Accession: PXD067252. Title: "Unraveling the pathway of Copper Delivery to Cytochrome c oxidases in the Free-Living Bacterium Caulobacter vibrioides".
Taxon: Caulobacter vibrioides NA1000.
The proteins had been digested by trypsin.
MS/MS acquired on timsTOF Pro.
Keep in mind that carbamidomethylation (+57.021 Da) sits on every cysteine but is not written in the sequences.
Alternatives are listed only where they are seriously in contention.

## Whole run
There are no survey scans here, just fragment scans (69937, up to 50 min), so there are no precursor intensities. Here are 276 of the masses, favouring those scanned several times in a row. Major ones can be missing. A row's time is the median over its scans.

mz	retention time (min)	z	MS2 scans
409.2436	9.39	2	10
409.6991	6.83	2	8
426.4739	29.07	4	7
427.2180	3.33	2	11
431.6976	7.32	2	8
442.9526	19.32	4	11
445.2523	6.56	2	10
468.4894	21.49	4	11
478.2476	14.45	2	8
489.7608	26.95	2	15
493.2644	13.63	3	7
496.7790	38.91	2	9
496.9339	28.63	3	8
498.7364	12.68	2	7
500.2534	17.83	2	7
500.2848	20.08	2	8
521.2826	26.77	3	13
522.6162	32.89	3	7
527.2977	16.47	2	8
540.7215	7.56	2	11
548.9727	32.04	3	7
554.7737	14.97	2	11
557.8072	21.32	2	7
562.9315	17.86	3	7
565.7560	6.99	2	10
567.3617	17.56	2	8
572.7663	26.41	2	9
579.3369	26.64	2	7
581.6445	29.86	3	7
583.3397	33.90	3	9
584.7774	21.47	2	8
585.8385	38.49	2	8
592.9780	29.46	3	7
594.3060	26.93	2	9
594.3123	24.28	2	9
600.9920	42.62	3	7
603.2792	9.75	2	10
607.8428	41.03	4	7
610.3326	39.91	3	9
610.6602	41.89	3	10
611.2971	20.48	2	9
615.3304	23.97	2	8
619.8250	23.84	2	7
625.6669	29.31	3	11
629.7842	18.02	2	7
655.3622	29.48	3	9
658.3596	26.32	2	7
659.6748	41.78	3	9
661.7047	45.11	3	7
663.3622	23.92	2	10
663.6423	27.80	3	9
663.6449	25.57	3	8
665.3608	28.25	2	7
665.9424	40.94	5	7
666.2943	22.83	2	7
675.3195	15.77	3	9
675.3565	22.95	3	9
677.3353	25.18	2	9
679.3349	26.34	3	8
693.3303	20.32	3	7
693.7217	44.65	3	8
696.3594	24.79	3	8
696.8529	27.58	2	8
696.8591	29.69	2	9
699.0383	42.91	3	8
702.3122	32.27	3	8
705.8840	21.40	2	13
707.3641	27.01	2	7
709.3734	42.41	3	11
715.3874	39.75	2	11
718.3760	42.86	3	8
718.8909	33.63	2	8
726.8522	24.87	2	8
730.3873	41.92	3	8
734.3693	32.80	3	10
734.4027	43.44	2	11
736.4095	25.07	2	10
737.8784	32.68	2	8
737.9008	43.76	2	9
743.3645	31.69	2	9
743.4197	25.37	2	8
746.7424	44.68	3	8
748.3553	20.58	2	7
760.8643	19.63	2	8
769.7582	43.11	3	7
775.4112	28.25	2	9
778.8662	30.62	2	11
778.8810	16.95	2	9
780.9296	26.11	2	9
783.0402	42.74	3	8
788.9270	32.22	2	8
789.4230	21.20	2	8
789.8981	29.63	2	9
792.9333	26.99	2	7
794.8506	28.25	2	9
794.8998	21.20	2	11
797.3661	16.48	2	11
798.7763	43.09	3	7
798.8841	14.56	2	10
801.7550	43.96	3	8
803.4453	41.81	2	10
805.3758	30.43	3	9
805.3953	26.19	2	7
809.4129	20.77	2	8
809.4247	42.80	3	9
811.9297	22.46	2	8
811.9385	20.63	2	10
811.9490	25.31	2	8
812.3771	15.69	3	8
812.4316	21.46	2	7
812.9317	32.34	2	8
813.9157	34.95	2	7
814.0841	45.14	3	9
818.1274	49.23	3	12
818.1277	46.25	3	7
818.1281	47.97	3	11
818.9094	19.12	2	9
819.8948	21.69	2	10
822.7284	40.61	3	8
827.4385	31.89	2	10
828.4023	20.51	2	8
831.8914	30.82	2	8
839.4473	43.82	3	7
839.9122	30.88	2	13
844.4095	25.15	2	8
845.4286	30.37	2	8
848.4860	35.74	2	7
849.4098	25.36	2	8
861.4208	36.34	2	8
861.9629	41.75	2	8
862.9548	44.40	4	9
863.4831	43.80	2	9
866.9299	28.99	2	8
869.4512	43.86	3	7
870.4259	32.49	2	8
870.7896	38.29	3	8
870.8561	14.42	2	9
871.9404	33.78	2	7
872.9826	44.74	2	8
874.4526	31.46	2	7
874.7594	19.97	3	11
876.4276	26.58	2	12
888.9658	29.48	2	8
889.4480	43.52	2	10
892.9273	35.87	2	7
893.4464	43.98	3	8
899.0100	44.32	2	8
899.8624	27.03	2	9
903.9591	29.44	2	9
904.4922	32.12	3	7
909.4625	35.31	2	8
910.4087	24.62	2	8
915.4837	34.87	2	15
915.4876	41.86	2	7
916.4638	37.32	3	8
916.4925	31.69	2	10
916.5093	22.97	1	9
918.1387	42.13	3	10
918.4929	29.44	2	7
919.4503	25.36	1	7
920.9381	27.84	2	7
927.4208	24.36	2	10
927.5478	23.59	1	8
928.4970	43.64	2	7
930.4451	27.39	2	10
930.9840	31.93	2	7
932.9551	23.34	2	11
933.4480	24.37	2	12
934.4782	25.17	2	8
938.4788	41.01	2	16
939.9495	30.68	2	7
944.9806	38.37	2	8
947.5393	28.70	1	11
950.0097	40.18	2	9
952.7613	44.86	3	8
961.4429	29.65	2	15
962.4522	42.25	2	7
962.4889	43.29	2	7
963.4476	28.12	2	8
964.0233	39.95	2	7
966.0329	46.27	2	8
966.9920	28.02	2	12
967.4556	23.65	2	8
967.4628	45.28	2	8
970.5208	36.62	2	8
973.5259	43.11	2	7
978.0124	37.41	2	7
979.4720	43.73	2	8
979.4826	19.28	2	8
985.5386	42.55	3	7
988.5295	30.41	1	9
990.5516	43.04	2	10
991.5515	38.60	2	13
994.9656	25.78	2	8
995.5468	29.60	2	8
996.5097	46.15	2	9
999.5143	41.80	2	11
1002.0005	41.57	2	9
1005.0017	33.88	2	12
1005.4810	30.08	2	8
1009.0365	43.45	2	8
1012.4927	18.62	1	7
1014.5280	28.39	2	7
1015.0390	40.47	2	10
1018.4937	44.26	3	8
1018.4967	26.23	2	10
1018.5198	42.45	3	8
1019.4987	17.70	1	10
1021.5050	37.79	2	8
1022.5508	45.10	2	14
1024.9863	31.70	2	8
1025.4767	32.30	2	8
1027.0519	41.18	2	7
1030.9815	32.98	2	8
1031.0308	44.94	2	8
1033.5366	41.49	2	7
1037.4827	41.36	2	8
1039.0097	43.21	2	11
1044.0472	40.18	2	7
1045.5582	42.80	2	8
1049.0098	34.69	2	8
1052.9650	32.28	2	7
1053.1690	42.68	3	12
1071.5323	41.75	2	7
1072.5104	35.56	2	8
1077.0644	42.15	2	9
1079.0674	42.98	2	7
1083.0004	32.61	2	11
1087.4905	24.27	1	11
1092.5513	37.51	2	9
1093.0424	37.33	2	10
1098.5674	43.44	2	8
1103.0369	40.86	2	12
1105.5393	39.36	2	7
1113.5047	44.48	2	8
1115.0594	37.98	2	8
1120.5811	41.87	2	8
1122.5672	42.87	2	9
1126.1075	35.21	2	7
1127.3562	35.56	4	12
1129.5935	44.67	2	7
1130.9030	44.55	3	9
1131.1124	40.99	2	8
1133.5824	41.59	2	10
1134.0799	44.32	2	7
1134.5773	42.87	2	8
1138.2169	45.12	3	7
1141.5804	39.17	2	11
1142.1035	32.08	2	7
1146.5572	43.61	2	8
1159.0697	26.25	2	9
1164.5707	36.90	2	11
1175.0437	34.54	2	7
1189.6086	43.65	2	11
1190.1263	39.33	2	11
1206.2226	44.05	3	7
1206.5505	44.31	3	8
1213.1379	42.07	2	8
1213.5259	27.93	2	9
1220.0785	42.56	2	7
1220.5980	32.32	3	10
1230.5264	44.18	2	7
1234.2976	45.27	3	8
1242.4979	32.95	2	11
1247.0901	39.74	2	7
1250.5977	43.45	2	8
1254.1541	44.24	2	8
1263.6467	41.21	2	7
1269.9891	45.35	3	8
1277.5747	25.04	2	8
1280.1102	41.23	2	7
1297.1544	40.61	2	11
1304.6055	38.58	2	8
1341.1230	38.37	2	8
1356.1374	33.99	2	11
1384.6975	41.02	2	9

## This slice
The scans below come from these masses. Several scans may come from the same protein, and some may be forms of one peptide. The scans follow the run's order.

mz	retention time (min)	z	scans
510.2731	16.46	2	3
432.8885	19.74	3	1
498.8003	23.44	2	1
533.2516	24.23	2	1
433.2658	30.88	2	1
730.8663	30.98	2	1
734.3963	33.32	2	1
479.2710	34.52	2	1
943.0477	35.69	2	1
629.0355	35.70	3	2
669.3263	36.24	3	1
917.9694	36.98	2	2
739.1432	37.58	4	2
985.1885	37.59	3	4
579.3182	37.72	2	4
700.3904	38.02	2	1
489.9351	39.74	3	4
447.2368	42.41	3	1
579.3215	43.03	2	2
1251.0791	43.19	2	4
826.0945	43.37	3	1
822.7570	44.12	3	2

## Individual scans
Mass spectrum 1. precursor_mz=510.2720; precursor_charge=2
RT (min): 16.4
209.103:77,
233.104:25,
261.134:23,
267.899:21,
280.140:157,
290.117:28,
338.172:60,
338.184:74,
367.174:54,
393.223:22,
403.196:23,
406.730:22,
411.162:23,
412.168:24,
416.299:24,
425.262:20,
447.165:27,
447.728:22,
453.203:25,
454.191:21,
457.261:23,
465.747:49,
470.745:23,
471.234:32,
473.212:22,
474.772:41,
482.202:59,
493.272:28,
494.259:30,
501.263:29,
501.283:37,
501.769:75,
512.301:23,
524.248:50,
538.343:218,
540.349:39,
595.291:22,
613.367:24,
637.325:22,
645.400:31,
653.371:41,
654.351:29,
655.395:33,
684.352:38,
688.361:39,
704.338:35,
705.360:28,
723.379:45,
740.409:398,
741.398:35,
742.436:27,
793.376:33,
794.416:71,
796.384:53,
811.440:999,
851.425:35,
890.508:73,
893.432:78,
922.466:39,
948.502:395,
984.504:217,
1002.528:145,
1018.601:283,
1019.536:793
Best match: AHASDLHLR
Certainty: 99%
From: L-lysine 6-oxidase (CCNA_00591, A0A0H3C436)
Ion assignments:
b2	209.103
b3	280.140
b4	367.174
int(HASD)	411.162
y3	425.262
y8-H2O²⁺	465.747
b5	482.202
p-H2O²⁺	501.263
y4	538.343
b6	595.291
y5	653.371
y6-NH3	723.379
y6	740.409
y7-NH3	794.416
y7	811.440
y8	948.502
p	1019.536

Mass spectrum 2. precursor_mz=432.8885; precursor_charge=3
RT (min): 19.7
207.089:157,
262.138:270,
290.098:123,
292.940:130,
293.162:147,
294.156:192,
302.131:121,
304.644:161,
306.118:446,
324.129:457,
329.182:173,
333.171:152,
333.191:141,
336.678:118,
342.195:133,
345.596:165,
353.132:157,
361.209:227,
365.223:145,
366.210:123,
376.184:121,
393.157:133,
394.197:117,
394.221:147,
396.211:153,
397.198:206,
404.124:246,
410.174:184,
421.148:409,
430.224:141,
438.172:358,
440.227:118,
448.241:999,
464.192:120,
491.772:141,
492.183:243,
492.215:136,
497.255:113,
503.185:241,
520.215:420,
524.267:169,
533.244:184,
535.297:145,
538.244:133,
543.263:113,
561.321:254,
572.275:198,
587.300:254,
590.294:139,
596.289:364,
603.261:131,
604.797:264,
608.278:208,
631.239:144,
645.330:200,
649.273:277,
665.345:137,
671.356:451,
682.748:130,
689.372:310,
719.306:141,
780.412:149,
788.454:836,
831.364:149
Best match: ANEGHVQISVDK
Certainty: 99%
From: Peptidase, M14 family (CCNA_00313, A0A0H3C5L8)
Ion assignments:
y2	262.138
int(GHV)	294.156
b6²⁺	304.644
int(EGH-H2O)	306.118
int(EGH)	324.129
int(QIS)	329.182
y6-NH3²⁺	336.678
y3	361.209
y4-H2O	430.224
int(NEGH)	438.172
y4	448.241
y9²⁺	491.772
b5-NH3	492.183
y5	561.321
y11-NH3²⁺	604.797
b6	608.278
b7-NH3	719.306
y7	788.454

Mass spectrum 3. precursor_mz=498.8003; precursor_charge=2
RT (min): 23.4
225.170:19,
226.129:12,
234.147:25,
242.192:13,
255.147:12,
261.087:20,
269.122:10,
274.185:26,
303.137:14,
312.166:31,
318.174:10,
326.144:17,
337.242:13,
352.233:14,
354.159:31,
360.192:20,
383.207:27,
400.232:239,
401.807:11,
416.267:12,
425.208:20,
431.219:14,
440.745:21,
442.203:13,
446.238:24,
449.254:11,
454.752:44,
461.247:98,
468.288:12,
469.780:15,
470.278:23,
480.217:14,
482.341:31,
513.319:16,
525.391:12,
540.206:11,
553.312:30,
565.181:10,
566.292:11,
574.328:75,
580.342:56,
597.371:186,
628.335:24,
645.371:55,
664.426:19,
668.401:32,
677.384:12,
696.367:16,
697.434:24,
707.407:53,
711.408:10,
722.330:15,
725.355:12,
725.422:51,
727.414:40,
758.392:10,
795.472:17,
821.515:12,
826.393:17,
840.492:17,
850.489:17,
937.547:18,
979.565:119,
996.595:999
Best match: RLVIDAGPR
Certainty: 99%
From: L-lysine 6-oxidase (CCNA_00591, A0A0H3C436)
Ion assignments:
y2-NH3	255.147
y3-NH3	312.166
b3-NH3	352.233
y4-NH3	383.207
y4	400.232
b4	482.341
b5-NH3	580.342
b5	597.371
y6	628.335
b6	668.401
a7	697.434
b7-H2O	707.407
b7	725.422
y7	727.414
y8	840.492
p	996.595

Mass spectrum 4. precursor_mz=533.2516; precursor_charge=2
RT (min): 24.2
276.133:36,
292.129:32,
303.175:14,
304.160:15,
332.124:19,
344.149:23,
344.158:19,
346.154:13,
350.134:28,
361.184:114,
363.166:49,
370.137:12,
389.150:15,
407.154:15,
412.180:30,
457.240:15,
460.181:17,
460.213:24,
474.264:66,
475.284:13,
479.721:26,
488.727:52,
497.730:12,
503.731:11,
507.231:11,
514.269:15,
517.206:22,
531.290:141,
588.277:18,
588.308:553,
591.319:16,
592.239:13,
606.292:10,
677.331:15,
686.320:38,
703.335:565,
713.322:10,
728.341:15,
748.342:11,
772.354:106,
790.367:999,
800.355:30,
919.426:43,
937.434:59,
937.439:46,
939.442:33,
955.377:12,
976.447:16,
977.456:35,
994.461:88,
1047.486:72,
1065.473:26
Best match: AGFSDGGLGER
Certainty: 99%
From: Peptidase, M14 family (CCNA_00313, A0A0H3C5L8)
Ion assignments:
b3	276.133
int(GFS)	292.129
y2	304.160
int(FSD-H2O)	332.124
y3-NH3	344.158
int(FSD)	350.134
y3	361.184
b4	363.166
int(GFSD)	407.154
y4-NH3	457.240
b5-H2O	460.181
y9-H2O²⁺	460.213
y4	474.264
y10-H2O²⁺	488.727
y10²⁺	497.730
y5-NH3	514.269
b6-H2O	517.206
y5	531.290
y6	588.308
b7	592.239
y7-NH3	686.320
y7	703.335
y8-H2O	772.354
y8	790.367
y9-H2O	919.426
y9	937.439
y10-H2O	976.447
y10	994.461

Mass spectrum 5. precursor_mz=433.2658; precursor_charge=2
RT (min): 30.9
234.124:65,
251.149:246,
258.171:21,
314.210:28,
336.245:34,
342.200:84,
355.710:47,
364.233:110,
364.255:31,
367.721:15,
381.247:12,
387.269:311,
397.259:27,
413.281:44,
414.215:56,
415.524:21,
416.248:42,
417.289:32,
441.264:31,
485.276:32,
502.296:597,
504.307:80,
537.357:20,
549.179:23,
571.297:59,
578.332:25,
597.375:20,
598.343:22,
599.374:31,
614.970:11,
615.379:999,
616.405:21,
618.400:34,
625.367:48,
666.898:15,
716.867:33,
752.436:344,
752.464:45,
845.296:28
Best match: HLIDVLR
Certainty: 75%
Other contenders: LHIDVLR (prob. 20%)
Two adjacent residues could be the other way round.
From: LuxR family transcriptional regulator (B7Z12_20475, A0A258CR68), if the peptide is right
Ion assignments (best match):
b2	251.149
int(LID)	342.200
b3	364.233
y3	387.269
y4	502.296
b5	578.332
y5-H2O	597.375
y5	615.379

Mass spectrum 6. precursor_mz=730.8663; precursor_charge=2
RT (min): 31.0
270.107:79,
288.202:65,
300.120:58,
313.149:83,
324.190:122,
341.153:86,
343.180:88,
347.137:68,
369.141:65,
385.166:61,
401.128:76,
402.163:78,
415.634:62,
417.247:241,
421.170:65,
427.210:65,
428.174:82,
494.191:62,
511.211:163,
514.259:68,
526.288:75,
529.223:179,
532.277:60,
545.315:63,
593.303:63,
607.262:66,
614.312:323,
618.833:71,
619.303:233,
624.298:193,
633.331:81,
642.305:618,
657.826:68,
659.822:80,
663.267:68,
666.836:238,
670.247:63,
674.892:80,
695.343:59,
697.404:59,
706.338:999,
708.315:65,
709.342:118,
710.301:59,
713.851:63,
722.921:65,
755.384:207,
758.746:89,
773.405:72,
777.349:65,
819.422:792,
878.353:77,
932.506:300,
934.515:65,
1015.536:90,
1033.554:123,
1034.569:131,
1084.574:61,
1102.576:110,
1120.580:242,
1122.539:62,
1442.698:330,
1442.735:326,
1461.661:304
Best match: AGT(-h2o)ESTIISSDELR
Certainty: 60%
Other contenders: AGTE(-h2o)STIISSDELR (prob. 25%); something else (prob. 15%)
The site of the modification is ambiguous.
From: L-lysine 6-oxidase (CCNA_00591, A0A0H3C436)
Ion assignments (best match):
int(GT(-h2o)E)	270.107
y2	288.202
int(T(-h2o)ES)	300.120
y3	417.247
b5	428.174
b6-H2O	511.211
y4-H2O	514.259
b6	529.223
y4	532.277
a7	614.312
y5	619.303
b7-H2O	624.298
b7	642.305
y12-H2O²⁺	657.826
y12²⁺	666.836
y13²⁺	695.343
y6	706.338
b8	755.384
y7	819.422
y8	932.506
y9-H2O	1015.536
y9	1033.554
y10-H2O	1102.576
y10	1120.580

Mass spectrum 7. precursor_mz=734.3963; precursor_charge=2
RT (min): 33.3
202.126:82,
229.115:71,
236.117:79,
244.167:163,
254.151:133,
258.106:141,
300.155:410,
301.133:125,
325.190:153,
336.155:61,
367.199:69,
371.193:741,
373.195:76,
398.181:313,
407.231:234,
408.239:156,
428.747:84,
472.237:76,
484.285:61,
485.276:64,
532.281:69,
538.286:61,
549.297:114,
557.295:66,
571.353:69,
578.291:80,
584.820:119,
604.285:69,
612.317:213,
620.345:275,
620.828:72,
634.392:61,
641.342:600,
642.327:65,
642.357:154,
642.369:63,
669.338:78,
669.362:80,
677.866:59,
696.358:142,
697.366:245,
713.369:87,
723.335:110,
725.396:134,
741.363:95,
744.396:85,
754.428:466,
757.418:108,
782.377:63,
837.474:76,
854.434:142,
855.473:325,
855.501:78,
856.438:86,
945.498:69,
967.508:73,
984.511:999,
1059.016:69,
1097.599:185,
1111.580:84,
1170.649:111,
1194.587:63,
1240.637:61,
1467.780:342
Best match: LDAAIETLPHYPK
Certainty: 99%
From: L-lysine 6-oxidase (CCNA_00591, A0A0H3C436)
Ion assignments:
b2	229.115
y2	244.167
b3	300.155
b4	371.193
int(PHY)	398.181
y3	407.231
b5	484.285
y9²⁺	549.297
y10²⁺	584.820
y11²⁺	620.345
y5	641.342
y12-NH3²⁺	669.338
y12²⁺	677.866
b7-H2O	696.358
p-H2O²⁺	725.396
y6	754.428
y7-H2O	837.474
y7	855.473
y8	984.511
y9	1097.599
p	1467.780

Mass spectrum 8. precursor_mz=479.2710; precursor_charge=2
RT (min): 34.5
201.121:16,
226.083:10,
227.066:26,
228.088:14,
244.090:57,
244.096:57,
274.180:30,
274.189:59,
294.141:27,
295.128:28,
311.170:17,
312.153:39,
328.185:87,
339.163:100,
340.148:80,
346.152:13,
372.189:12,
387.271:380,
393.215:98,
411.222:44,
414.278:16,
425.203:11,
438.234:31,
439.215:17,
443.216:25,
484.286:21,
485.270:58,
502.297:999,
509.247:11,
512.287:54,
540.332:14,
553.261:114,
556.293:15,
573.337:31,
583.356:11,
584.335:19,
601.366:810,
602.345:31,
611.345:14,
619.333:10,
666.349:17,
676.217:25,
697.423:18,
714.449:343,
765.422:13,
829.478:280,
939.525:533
Best match: QDLVDIVR
Certainty: 99%
From: L-lysine 6-oxidase (CCNA_00591, A0A0H3C436)
Ion assignments:
b2-H2O	226.083
b2-NH3	227.066
b2	244.096
y2	274.189
int(DLV)	328.185
b3-H2O	339.163
b3-NH3	340.148
y3	387.271
b4-H2O	438.234
b4-NH3	439.215
int(DLVD)	443.216
y4-H2O	484.286
y4-NH3	485.270
y4	502.297
b5-H2O	553.261
y5-H2O	583.356
y5-NH3	584.335
y5	601.366
b6-H2O	666.349
y6-NH3	697.423
y6	714.449
y7	829.478

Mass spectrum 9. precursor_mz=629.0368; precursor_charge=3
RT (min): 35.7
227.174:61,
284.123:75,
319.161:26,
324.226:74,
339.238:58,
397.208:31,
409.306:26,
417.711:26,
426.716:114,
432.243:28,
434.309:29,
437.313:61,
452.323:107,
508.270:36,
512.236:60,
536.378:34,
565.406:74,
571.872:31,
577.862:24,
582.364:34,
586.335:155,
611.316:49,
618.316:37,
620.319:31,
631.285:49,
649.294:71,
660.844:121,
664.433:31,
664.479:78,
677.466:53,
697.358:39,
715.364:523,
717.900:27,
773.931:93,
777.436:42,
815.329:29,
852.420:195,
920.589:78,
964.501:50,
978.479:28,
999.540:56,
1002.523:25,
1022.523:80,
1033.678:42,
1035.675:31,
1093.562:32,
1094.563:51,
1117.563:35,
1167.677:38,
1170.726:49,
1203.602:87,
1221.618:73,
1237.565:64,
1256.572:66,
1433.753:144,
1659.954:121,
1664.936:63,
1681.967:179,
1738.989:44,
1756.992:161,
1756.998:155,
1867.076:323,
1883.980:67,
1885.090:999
Best match: KPLLLVQAGIHPGEIDGK
Certainty: 99%
From: Peptidase, M14 family (CCNA_00313, A0A0H3C5L8)
Ion assignments:
int(LL)	227.174
int(PGE)	284.123
y3	319.161
b6-NH3²⁺	324.226
b3	339.238
int(PGEI)	397.208
y8-H2O²⁺	417.711
y8²⁺	426.716
y4	432.243
b4-H2O	434.309
int(PLLL)	437.313
b4	452.323
int(PGEID)	512.236
int(PLLLV)	536.378
b5	565.406
y17³⁺	586.335
y12²⁺	611.316
y6	618.316
y13²⁺	660.844
b6	664.479
y7-H2O	697.358
y7	715.364
y15²⁺	773.931
y8	852.420
b9	920.589
y10	1022.523
b10	1033.678
y11	1093.562
b11	1170.726
y12-H2O	1203.602
y12	1221.618
y14	1433.753
y16	1659.954
b16-NH3	1664.936
b16	1681.967
b17	1738.989
y17	1756.998
p	1885.090

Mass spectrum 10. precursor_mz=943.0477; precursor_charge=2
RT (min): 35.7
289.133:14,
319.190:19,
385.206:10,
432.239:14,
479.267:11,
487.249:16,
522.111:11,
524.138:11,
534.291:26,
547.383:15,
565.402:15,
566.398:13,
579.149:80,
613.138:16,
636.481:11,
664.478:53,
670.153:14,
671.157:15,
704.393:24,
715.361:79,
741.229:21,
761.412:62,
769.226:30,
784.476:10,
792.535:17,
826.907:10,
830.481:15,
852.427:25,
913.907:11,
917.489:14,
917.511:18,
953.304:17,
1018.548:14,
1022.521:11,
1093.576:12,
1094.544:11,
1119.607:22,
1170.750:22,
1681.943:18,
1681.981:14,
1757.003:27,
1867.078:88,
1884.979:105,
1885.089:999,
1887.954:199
Same neutral mass as scan 9, at another charge and at about the same time. Recurring here: that scan's b11, b16, y4, y7, y8, y10, y11 and y17.
Best match: KPLLLVQAGIHPGEIDGK
Certainty: 90%
From: Peptidase, M14 family (CCNA_00313, A0A0H3C5L8)
Ion assignments:
y4	432.239
b5	565.402
a6	636.481
b6	664.478
y7	715.361
b7	792.535
y16²⁺	830.481
y8	852.427
y10	1022.521
y11	1093.576
b11	1170.750
b16	1681.981
y17	1757.003
p	1885.089

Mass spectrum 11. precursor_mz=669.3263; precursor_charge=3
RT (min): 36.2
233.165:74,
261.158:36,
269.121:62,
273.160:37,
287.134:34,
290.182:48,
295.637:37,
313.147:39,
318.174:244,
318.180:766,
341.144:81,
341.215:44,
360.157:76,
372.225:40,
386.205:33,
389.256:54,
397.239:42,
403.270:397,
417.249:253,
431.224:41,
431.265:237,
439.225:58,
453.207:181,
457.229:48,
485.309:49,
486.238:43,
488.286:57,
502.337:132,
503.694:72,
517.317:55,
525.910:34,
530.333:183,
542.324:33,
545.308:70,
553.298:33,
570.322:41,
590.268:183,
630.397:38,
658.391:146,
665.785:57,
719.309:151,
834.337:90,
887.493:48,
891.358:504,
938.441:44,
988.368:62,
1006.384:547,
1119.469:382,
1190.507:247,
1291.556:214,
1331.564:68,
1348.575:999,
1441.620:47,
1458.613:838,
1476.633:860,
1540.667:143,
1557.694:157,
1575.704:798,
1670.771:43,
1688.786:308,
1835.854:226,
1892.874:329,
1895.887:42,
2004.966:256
Best match: IGFIVQGTAIDGDEHYDR
Certainty: 99%
From: L-lysine 6-oxidase (CCNA_00591, A0A0H3C436)
Ion assignments:
int(FI-CO)	233.165
int(FI)	261.158
int(QGT)	287.134
y4²⁺	295.637
b3	318.180
int(IVQ)	341.215
y5²⁺	360.157
int(VQGT)	386.205
a4	403.270
int(GFIV)	417.249
b4	431.265
y3	453.207
int(FIVQ)	488.286
a5	502.337
y8²⁺	503.694
b5	530.333
y4	590.268
a6	630.397
b6	658.391
y12-H2O²⁺	665.785
y5	719.309
y6	834.337
b9	887.493
y7	891.358
y8-H2O	988.368
y8	1006.384
y9	1119.469
y10	1190.507
y11	1291.556
y12	1348.575
y13-H2O	1458.613
y13	1476.633
y14-H2O	1557.694
y14	1575.704
y15-H2O	1670.771
y15	1688.786
y16	1835.854
y17	1892.874

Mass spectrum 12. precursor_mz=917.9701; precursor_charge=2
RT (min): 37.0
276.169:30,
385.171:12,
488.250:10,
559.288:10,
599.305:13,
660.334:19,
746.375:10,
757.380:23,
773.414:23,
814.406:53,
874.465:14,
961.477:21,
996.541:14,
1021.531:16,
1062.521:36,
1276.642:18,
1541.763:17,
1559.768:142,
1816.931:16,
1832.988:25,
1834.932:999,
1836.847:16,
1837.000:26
Best match: FKPDATLTFGPGEALDR
Certainty: 99%
From: L-lysine 6-oxidase (CCNA_00591, A0A0H3C436)
Ion assignments:
b2	276.169
int(PDAT)	385.171
b4	488.250
b5	559.288
int(PDATLT)	599.305
b6	660.334
y7	757.380
b7	773.414
y8	814.406
b8	874.465
y9	961.477
b9	1021.531
y10	1062.521
y12	1276.642
y15-H2O	1541.763
y15	1559.768
p	1834.932

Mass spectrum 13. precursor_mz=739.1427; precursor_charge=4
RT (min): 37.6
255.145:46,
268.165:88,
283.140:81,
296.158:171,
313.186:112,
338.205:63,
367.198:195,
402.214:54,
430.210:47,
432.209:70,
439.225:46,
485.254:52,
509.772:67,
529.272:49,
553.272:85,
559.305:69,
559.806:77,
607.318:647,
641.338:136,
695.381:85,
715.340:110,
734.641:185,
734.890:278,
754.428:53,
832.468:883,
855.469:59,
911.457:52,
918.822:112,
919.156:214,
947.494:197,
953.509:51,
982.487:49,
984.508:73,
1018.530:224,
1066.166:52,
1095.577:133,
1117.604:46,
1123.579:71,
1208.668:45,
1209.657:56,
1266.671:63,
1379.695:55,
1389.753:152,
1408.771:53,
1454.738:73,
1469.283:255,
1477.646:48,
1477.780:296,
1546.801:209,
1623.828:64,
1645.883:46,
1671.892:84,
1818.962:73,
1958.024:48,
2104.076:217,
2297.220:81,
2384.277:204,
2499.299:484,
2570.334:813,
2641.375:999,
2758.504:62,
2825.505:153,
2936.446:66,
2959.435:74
Best match: QAIAADSALRPAEIPANFVADPKPAYTR
Certainty: 99%
From: Peptidase, M14 family (CCNA_00313, A0A0H3C5L8)
Ion assignments:
int(PAN)	283.140
b3-NH3	296.158
b3	313.186
b4-NH3	367.198
int(PANF)	430.210
y3	439.225
y9²⁺	509.772
y10²⁺	559.305
y10²⁺ isotope	559.806
y5	607.318
b14-H2O²⁺	695.381
p-H2O⁴⁺	734.641
p-NH3⁴⁺	734.890
y7	832.468
y26³⁺	918.822
y26³⁺ isotope	919.156
y8	947.494
y9	1018.530
y10	1117.604
b14-H2O	1389.753
y14	1546.801
b17-H2O	1671.892
b18-H2O	1818.962
b21-H2O	2104.076
y21	2297.220
y22	2384.277
y23	2499.299
y24	2570.334
y25	2641.375
y27	2825.505

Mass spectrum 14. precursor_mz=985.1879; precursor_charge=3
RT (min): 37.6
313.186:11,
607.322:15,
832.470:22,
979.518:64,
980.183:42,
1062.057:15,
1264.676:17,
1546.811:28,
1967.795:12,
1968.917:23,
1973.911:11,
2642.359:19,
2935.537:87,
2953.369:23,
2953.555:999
The same neutral mass as scan 13, in a different charge state and at about the same time. Recurring here: that scan's b3, y5, y7 and y14.
Best match: QAIAADSALRPAEIPANFVADPKPAYTR
Certainty: 60%
Other contenders: something else (prob. 40%)
From: Peptidase, M14 family (CCNA_00313, A0A0H3C5L8), if the peptide is right
Ion assignments:
b3	313.186
y5	607.322
y7	832.470
p-NH3³⁺	979.518
y11	1264.676
y14	1546.811
p	2953.555

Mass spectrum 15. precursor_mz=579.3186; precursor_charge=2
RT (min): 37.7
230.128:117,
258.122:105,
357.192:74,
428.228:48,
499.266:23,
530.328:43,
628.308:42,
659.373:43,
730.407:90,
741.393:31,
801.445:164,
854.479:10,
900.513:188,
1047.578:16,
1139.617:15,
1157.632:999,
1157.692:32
Best match: none found

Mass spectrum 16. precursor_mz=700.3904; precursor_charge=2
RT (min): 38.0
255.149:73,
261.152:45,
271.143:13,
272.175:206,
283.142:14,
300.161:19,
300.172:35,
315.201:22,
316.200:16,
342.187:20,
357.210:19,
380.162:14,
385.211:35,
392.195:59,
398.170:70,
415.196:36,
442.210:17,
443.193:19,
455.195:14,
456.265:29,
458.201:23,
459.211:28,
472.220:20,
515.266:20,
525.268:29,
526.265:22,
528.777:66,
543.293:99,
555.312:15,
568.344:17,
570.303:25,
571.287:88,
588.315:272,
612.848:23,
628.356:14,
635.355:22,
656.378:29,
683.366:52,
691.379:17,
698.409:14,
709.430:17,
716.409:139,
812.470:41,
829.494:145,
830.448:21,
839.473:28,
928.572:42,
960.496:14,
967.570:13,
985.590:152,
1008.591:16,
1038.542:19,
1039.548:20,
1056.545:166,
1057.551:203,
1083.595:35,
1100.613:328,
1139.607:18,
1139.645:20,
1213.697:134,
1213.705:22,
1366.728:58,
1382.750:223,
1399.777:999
Best match: WLDGVLKPVMNK
Certainty: 99%
From: Peptidase, M14 family (CCNA_00313, A0A0H3C5L8)
Ion assignments:
y2	261.152
a2	272.175
b2	300.172
int(LDGV)	385.211
y3	392.195
b3	415.196
int(PVMN)	442.210
y8-NH3²⁺	456.265
b4	472.220
a5	543.293
b5	571.287
y5	588.315
p-H2O²⁺	691.379
y6	716.409
b7	812.470
y7	829.494
y8	928.572
y9	985.590
b9	1008.591
y10-NH3	1083.595
y10	1100.613
b10	1139.645
y11	1213.697
p	1399.777

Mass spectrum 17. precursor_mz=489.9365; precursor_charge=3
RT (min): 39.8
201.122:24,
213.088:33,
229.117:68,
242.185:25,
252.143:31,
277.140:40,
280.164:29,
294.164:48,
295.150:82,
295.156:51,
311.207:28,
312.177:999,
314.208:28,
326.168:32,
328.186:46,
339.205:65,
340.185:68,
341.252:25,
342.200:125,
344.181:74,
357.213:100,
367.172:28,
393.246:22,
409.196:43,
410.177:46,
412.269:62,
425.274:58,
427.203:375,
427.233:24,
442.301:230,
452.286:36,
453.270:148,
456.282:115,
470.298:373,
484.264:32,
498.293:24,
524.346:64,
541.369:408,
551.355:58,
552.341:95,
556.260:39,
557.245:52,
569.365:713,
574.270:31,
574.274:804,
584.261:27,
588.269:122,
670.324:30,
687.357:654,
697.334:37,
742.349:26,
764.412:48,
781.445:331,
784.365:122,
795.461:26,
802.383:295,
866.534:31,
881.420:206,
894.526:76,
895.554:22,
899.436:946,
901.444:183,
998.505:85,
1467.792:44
Best match: KLDLVPDLFDHR
Certainty: 99%
From: L-lysine 6-oxidase (CCNA_00591, A0A0H3C436)
Ion assignments:
int(LD-CO)	201.122
int(PD)	213.088
int(LD)	229.117
b2	242.185
y2-NH3	295.150
y2	312.177
int(PDL)	326.168
int(DLV)	328.186
b3-H2O	339.205
b3-NH3	340.185
int(LDL)	342.200
y5²⁺	344.181
b3	357.213
y3-H2O	409.196
y3-NH3	410.177
y3	427.203
a4	442.301
b4-H2O	452.286
b4-NH3	453.270
b4	470.298
p-NH3³⁺	484.264
a5	541.369
b5-H2O	551.355
b5-NH3	552.341
y4-H2O	556.260
y4-NH3	557.245
b5	569.365
y4	574.274
int(PDLFD)	588.269
y5-NH3	670.324
y5	687.357
b7-NH3	764.412
b7	781.445
y6	802.383
a8	866.534
y7-H2O	881.420
b8	894.526
y7	899.436
y8	998.505
p	1467.792

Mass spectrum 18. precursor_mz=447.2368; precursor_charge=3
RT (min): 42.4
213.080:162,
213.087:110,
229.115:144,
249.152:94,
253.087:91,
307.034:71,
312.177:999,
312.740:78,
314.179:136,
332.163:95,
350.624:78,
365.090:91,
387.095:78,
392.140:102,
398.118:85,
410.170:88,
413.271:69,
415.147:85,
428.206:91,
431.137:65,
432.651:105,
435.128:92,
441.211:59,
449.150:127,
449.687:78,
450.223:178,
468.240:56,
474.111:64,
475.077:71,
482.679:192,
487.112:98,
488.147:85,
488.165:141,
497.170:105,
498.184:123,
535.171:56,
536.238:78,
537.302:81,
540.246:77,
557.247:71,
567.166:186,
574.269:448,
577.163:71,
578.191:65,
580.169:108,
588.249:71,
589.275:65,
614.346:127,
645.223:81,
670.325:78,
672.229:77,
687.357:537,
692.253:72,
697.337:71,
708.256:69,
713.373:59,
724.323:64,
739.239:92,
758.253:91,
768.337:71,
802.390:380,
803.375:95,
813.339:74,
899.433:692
Relative to scan 17, the neutral mass is about 128.10 Da lighter. The peaks in common include that scan's y2, y4, y5, y6 and y7. Moved by the same mass: that scan's b3 to 229.115 (b2 here).
Best match: LDLVPDLFDHR
Certainty: 99%
From: L-lysine 6-oxidase (CCNA_00591, A0A0H3C436)
Ion assignments:
int(PD)	213.087
b2	229.115
y2	312.177
y3-NH3	410.170
y7-H2O²⁺	441.211
y7²⁺	450.223
y4-NH3	557.247
y4	574.269
y5-NH3	670.325
y5	687.357
y6	802.390
y7	899.433

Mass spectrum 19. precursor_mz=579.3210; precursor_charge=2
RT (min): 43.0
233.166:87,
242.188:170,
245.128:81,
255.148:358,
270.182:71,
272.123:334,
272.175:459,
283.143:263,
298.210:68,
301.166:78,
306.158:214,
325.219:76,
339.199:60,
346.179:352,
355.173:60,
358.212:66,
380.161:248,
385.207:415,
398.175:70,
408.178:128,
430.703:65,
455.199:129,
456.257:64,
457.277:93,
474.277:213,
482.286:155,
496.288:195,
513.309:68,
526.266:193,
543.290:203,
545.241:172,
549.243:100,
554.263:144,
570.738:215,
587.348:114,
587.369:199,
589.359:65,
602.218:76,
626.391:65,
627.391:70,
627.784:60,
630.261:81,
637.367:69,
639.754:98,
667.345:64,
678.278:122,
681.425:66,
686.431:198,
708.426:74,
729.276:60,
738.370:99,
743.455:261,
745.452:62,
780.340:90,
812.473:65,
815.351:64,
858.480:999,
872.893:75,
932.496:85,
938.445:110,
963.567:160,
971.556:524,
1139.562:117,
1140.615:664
Against scan 16, this peptide measures about 242.14 Da lighter. Shared peaks include that scan's b7. Shifted by that mass: scan 16's y5 to 346.179 (y3 here), y6 to 474.277 (y4 here), y7 to 587.369 (y5 here), y8 to 686.431 (y6 here), y9 to 743.455 (y7 here).
Best match: WLDGVLKPVM
Certainty: 99%
From: Peptidase, M14 family (CCNA_00313, A0A0H3C5L8)
Ion assignments:
int(GVL)	270.182
int(DGV)	272.123
a2	272.175
y3	346.179
int(LDGV)	385.207
y4	474.277
b9-NH3²⁺	496.288
y5	587.369
y6	686.431
y7	743.455
b7	812.473
y8	858.480
y9	971.556

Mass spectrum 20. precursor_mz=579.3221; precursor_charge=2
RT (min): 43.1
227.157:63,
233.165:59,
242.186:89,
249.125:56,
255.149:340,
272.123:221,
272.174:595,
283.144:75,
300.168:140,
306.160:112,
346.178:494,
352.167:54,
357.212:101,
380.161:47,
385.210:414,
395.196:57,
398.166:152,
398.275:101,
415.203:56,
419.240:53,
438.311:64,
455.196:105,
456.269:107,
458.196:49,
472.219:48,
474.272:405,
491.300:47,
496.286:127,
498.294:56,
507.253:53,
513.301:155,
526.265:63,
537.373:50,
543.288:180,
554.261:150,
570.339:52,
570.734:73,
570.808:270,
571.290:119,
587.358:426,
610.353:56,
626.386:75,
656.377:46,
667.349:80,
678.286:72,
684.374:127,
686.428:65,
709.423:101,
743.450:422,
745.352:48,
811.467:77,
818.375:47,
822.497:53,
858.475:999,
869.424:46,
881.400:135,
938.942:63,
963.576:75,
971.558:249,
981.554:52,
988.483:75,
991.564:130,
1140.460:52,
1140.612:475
Same precursor as scan 19 and at about the same time. Recurring here: scan 19's y3, y4, y5, y6, y7, y8 and y9.
Best match: WLDGVLKPVM
Certainty: 99%
From: Peptidase, M14 family (CCNA_00313, A0A0H3C5L8)
Ion assignments:
int(LK)	242.186
y2	249.125
int(DGV)	272.123
a2	272.174
b2	300.168
y3	346.178
int(LDGV)	385.210
int(GVLK)	398.275
b3	415.203
b4	472.219
y4	474.272
b9-NH3²⁺	496.286
a5	543.288
y5-NH3	570.339
p-NH3²⁺	570.808
b5	571.290
y5	587.358
a6	656.377
b6	684.374
y6	686.428
y7	743.450
y8	858.475
y9	971.558
b9-NH3	991.564

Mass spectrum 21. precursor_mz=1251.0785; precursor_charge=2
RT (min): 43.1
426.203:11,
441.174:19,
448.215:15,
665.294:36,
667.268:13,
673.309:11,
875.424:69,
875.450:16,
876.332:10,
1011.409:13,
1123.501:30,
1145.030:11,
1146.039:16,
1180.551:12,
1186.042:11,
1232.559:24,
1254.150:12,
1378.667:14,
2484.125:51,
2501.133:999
Best match: DPNNPEQTNIGAPFMPLSMGDAGK
Certainty: 90%
From: L-lysine 6-oxidase (CCNA_00591, A0A0H3C436)
Ion assignments:
b4	441.174
y7	665.294
b6	667.268
y9	875.424
b10	1123.501
y22²⁺	1145.030
y12-H2O	1232.559
y14	1378.667
p	2501.133

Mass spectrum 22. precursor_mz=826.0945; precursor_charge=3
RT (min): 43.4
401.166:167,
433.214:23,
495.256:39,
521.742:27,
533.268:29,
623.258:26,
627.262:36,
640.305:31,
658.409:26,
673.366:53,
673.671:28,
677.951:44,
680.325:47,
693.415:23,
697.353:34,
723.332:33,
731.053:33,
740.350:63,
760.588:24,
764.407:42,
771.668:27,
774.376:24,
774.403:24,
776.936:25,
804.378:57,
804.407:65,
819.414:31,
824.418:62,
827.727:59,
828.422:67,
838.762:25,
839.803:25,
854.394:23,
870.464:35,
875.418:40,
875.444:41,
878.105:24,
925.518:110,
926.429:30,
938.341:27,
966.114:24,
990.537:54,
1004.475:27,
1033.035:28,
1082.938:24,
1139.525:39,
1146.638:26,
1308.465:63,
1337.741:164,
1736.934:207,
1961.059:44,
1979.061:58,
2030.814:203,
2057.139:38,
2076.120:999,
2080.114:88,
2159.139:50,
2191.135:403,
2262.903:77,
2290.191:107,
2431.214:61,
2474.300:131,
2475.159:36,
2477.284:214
Best match: GEVDPEIWNVPFYGSKPSLTLK
Certainty: 90%
From: Peptidase, M14 family (CCNA_00313, A0A0H3C5L8)
Ion assignments:
b4	401.166
b6	627.262
int(PEIWN)	640.305
y6	658.409
y19³⁺	731.053
b7	740.350
y16²⁺	925.518
b8	926.429
b10	1139.525
y12	1337.741
y15	1736.934
y17-H2O	1961.059
y17	1979.061
y18	2076.120
y19	2191.135
y20	2290.191

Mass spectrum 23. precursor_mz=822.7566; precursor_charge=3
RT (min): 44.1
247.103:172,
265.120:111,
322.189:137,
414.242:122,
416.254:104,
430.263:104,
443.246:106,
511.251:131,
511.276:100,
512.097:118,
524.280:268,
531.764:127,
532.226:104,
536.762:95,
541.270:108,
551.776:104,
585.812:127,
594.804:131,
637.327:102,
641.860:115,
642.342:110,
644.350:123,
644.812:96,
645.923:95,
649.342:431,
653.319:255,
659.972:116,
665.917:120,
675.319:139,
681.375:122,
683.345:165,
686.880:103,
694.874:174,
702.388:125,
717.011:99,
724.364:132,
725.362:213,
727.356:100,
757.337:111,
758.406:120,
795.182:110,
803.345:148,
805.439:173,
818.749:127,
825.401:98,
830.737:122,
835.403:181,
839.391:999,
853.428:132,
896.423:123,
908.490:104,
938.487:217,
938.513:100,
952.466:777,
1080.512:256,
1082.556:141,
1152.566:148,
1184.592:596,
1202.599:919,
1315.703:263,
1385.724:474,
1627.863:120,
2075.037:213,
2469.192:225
Best match: DALKPQDGLYTLAQLDAETTFR
Certainty: 99%
From: D-mannonate oxidoreductase (CCNA_01554, A0A0H3C9R1)
Ion assignments:
y2	322.189
int(PQDGL)	511.251
y4	524.280
y9-H2O²⁺	531.764
b12-H2O²⁺	649.342
y5	653.319
y12²⁺	683.345
y6	724.364
b15-H2O²⁺	805.439
b8	825.401
y7	839.391
b9	938.487
y8	952.466
y9	1080.512
b11-H2O	1184.592
b11	1202.599
b12	1315.703
b15	1627.863

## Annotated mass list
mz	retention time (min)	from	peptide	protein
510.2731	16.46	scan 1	AHASDLHLR	L-lysine 6-oxidase (A0A0H3C436)
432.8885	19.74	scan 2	ANEGHVQISVDK	Peptidase, M14 family (A0A0H3C5L8)
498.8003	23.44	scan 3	RLVIDAGPR	L-lysine 6-oxidase (A0A0H3C436)
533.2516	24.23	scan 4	AGFSDGGLGER	Peptidase, M14 family (A0A0H3C5L8)
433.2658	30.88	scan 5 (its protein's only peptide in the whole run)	HLIDVLR (uncertain)	LuxR family transcriptional regulator (A0A258CR68), if the peptide is right (rests on one peptide)
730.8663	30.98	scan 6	AGT(-h2o)ESTIISSDELR (site uncertain)	L-lysine 6-oxidase (A0A0H3C436)
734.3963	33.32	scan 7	LDAAIETLPHYPK	L-lysine 6-oxidase (A0A0H3C436)
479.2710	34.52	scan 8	QDLVDIVR	L-lysine 6-oxidase (A0A0H3C436)
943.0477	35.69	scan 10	KPLLLVQAGIHPGEIDGK	Peptidase, M14 family (A0A0H3C5L8)
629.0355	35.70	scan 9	KPLLLVQAGIHPGEIDGK	Peptidase, M14 family (A0A0H3C5L8)
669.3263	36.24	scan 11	IGFIVQGTAIDGDEHYDR	L-lysine 6-oxidase (A0A0H3C436)
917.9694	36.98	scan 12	FKPDATLTFGPGEALDR	L-lysine 6-oxidase (A0A0H3C436)
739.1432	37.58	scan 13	QAIAADSALRPAEIPANFVADPKPAYTR	Peptidase, M14 family (A0A0H3C5L8)
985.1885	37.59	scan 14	QAIAADSALRPAEIPANFVADPKPAYTR (uncertain)	Peptidase, M14 family (A0A0H3C5L8), if the peptide is right
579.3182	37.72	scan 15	unlabelled	-
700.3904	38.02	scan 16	WLDGVLKPVMNK	Peptidase, M14 family (A0A0H3C5L8)
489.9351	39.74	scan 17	KLDLVPDLFDHR	L-lysine 6-oxidase (A0A0H3C436)
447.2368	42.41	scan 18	LDLVPDLFDHR	L-lysine 6-oxidase (A0A0H3C436)
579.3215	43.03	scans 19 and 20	WLDGVLKPVM	Peptidase, M14 family (A0A0H3C5L8)
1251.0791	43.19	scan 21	DPNNPEQTNIGAPFMPLSMGDAGK	L-lysine 6-oxidase (A0A0H3C436)
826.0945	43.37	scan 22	GEVDPEIWNVPFYGSKPSLTLK	Peptidase, M14 family (A0A0H3C5L8)
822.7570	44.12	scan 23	DALKPQDGLYTLAQLDAETTFR	D-mannonate oxidoreductase (A0A0H3C9R1)

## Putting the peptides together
- Scans 1, 3, 6, 7, 8, 11, 12, 17, 18 and 21: 10 peptides of L-lysine 6-oxidase (CCNA_00591, A0A0H3C436). These scans cover residues 54-67, 145-153, 169-177, 200-212, 339-350, 412-435, 456-472, 631-638 and 643-660 of its 687 residues.
- Scans 2, 4, 9, 10, 13, 16, 19, 20 and 22: 7 peptides of Peptidase, M14 family (CCNA_00313, A0A0H3C5L8). These scans cover residues 118-135, 260-271, 294-304, 355-382, 406-427 and 477-488 of its 609 residues. Scan 14 may belong here too.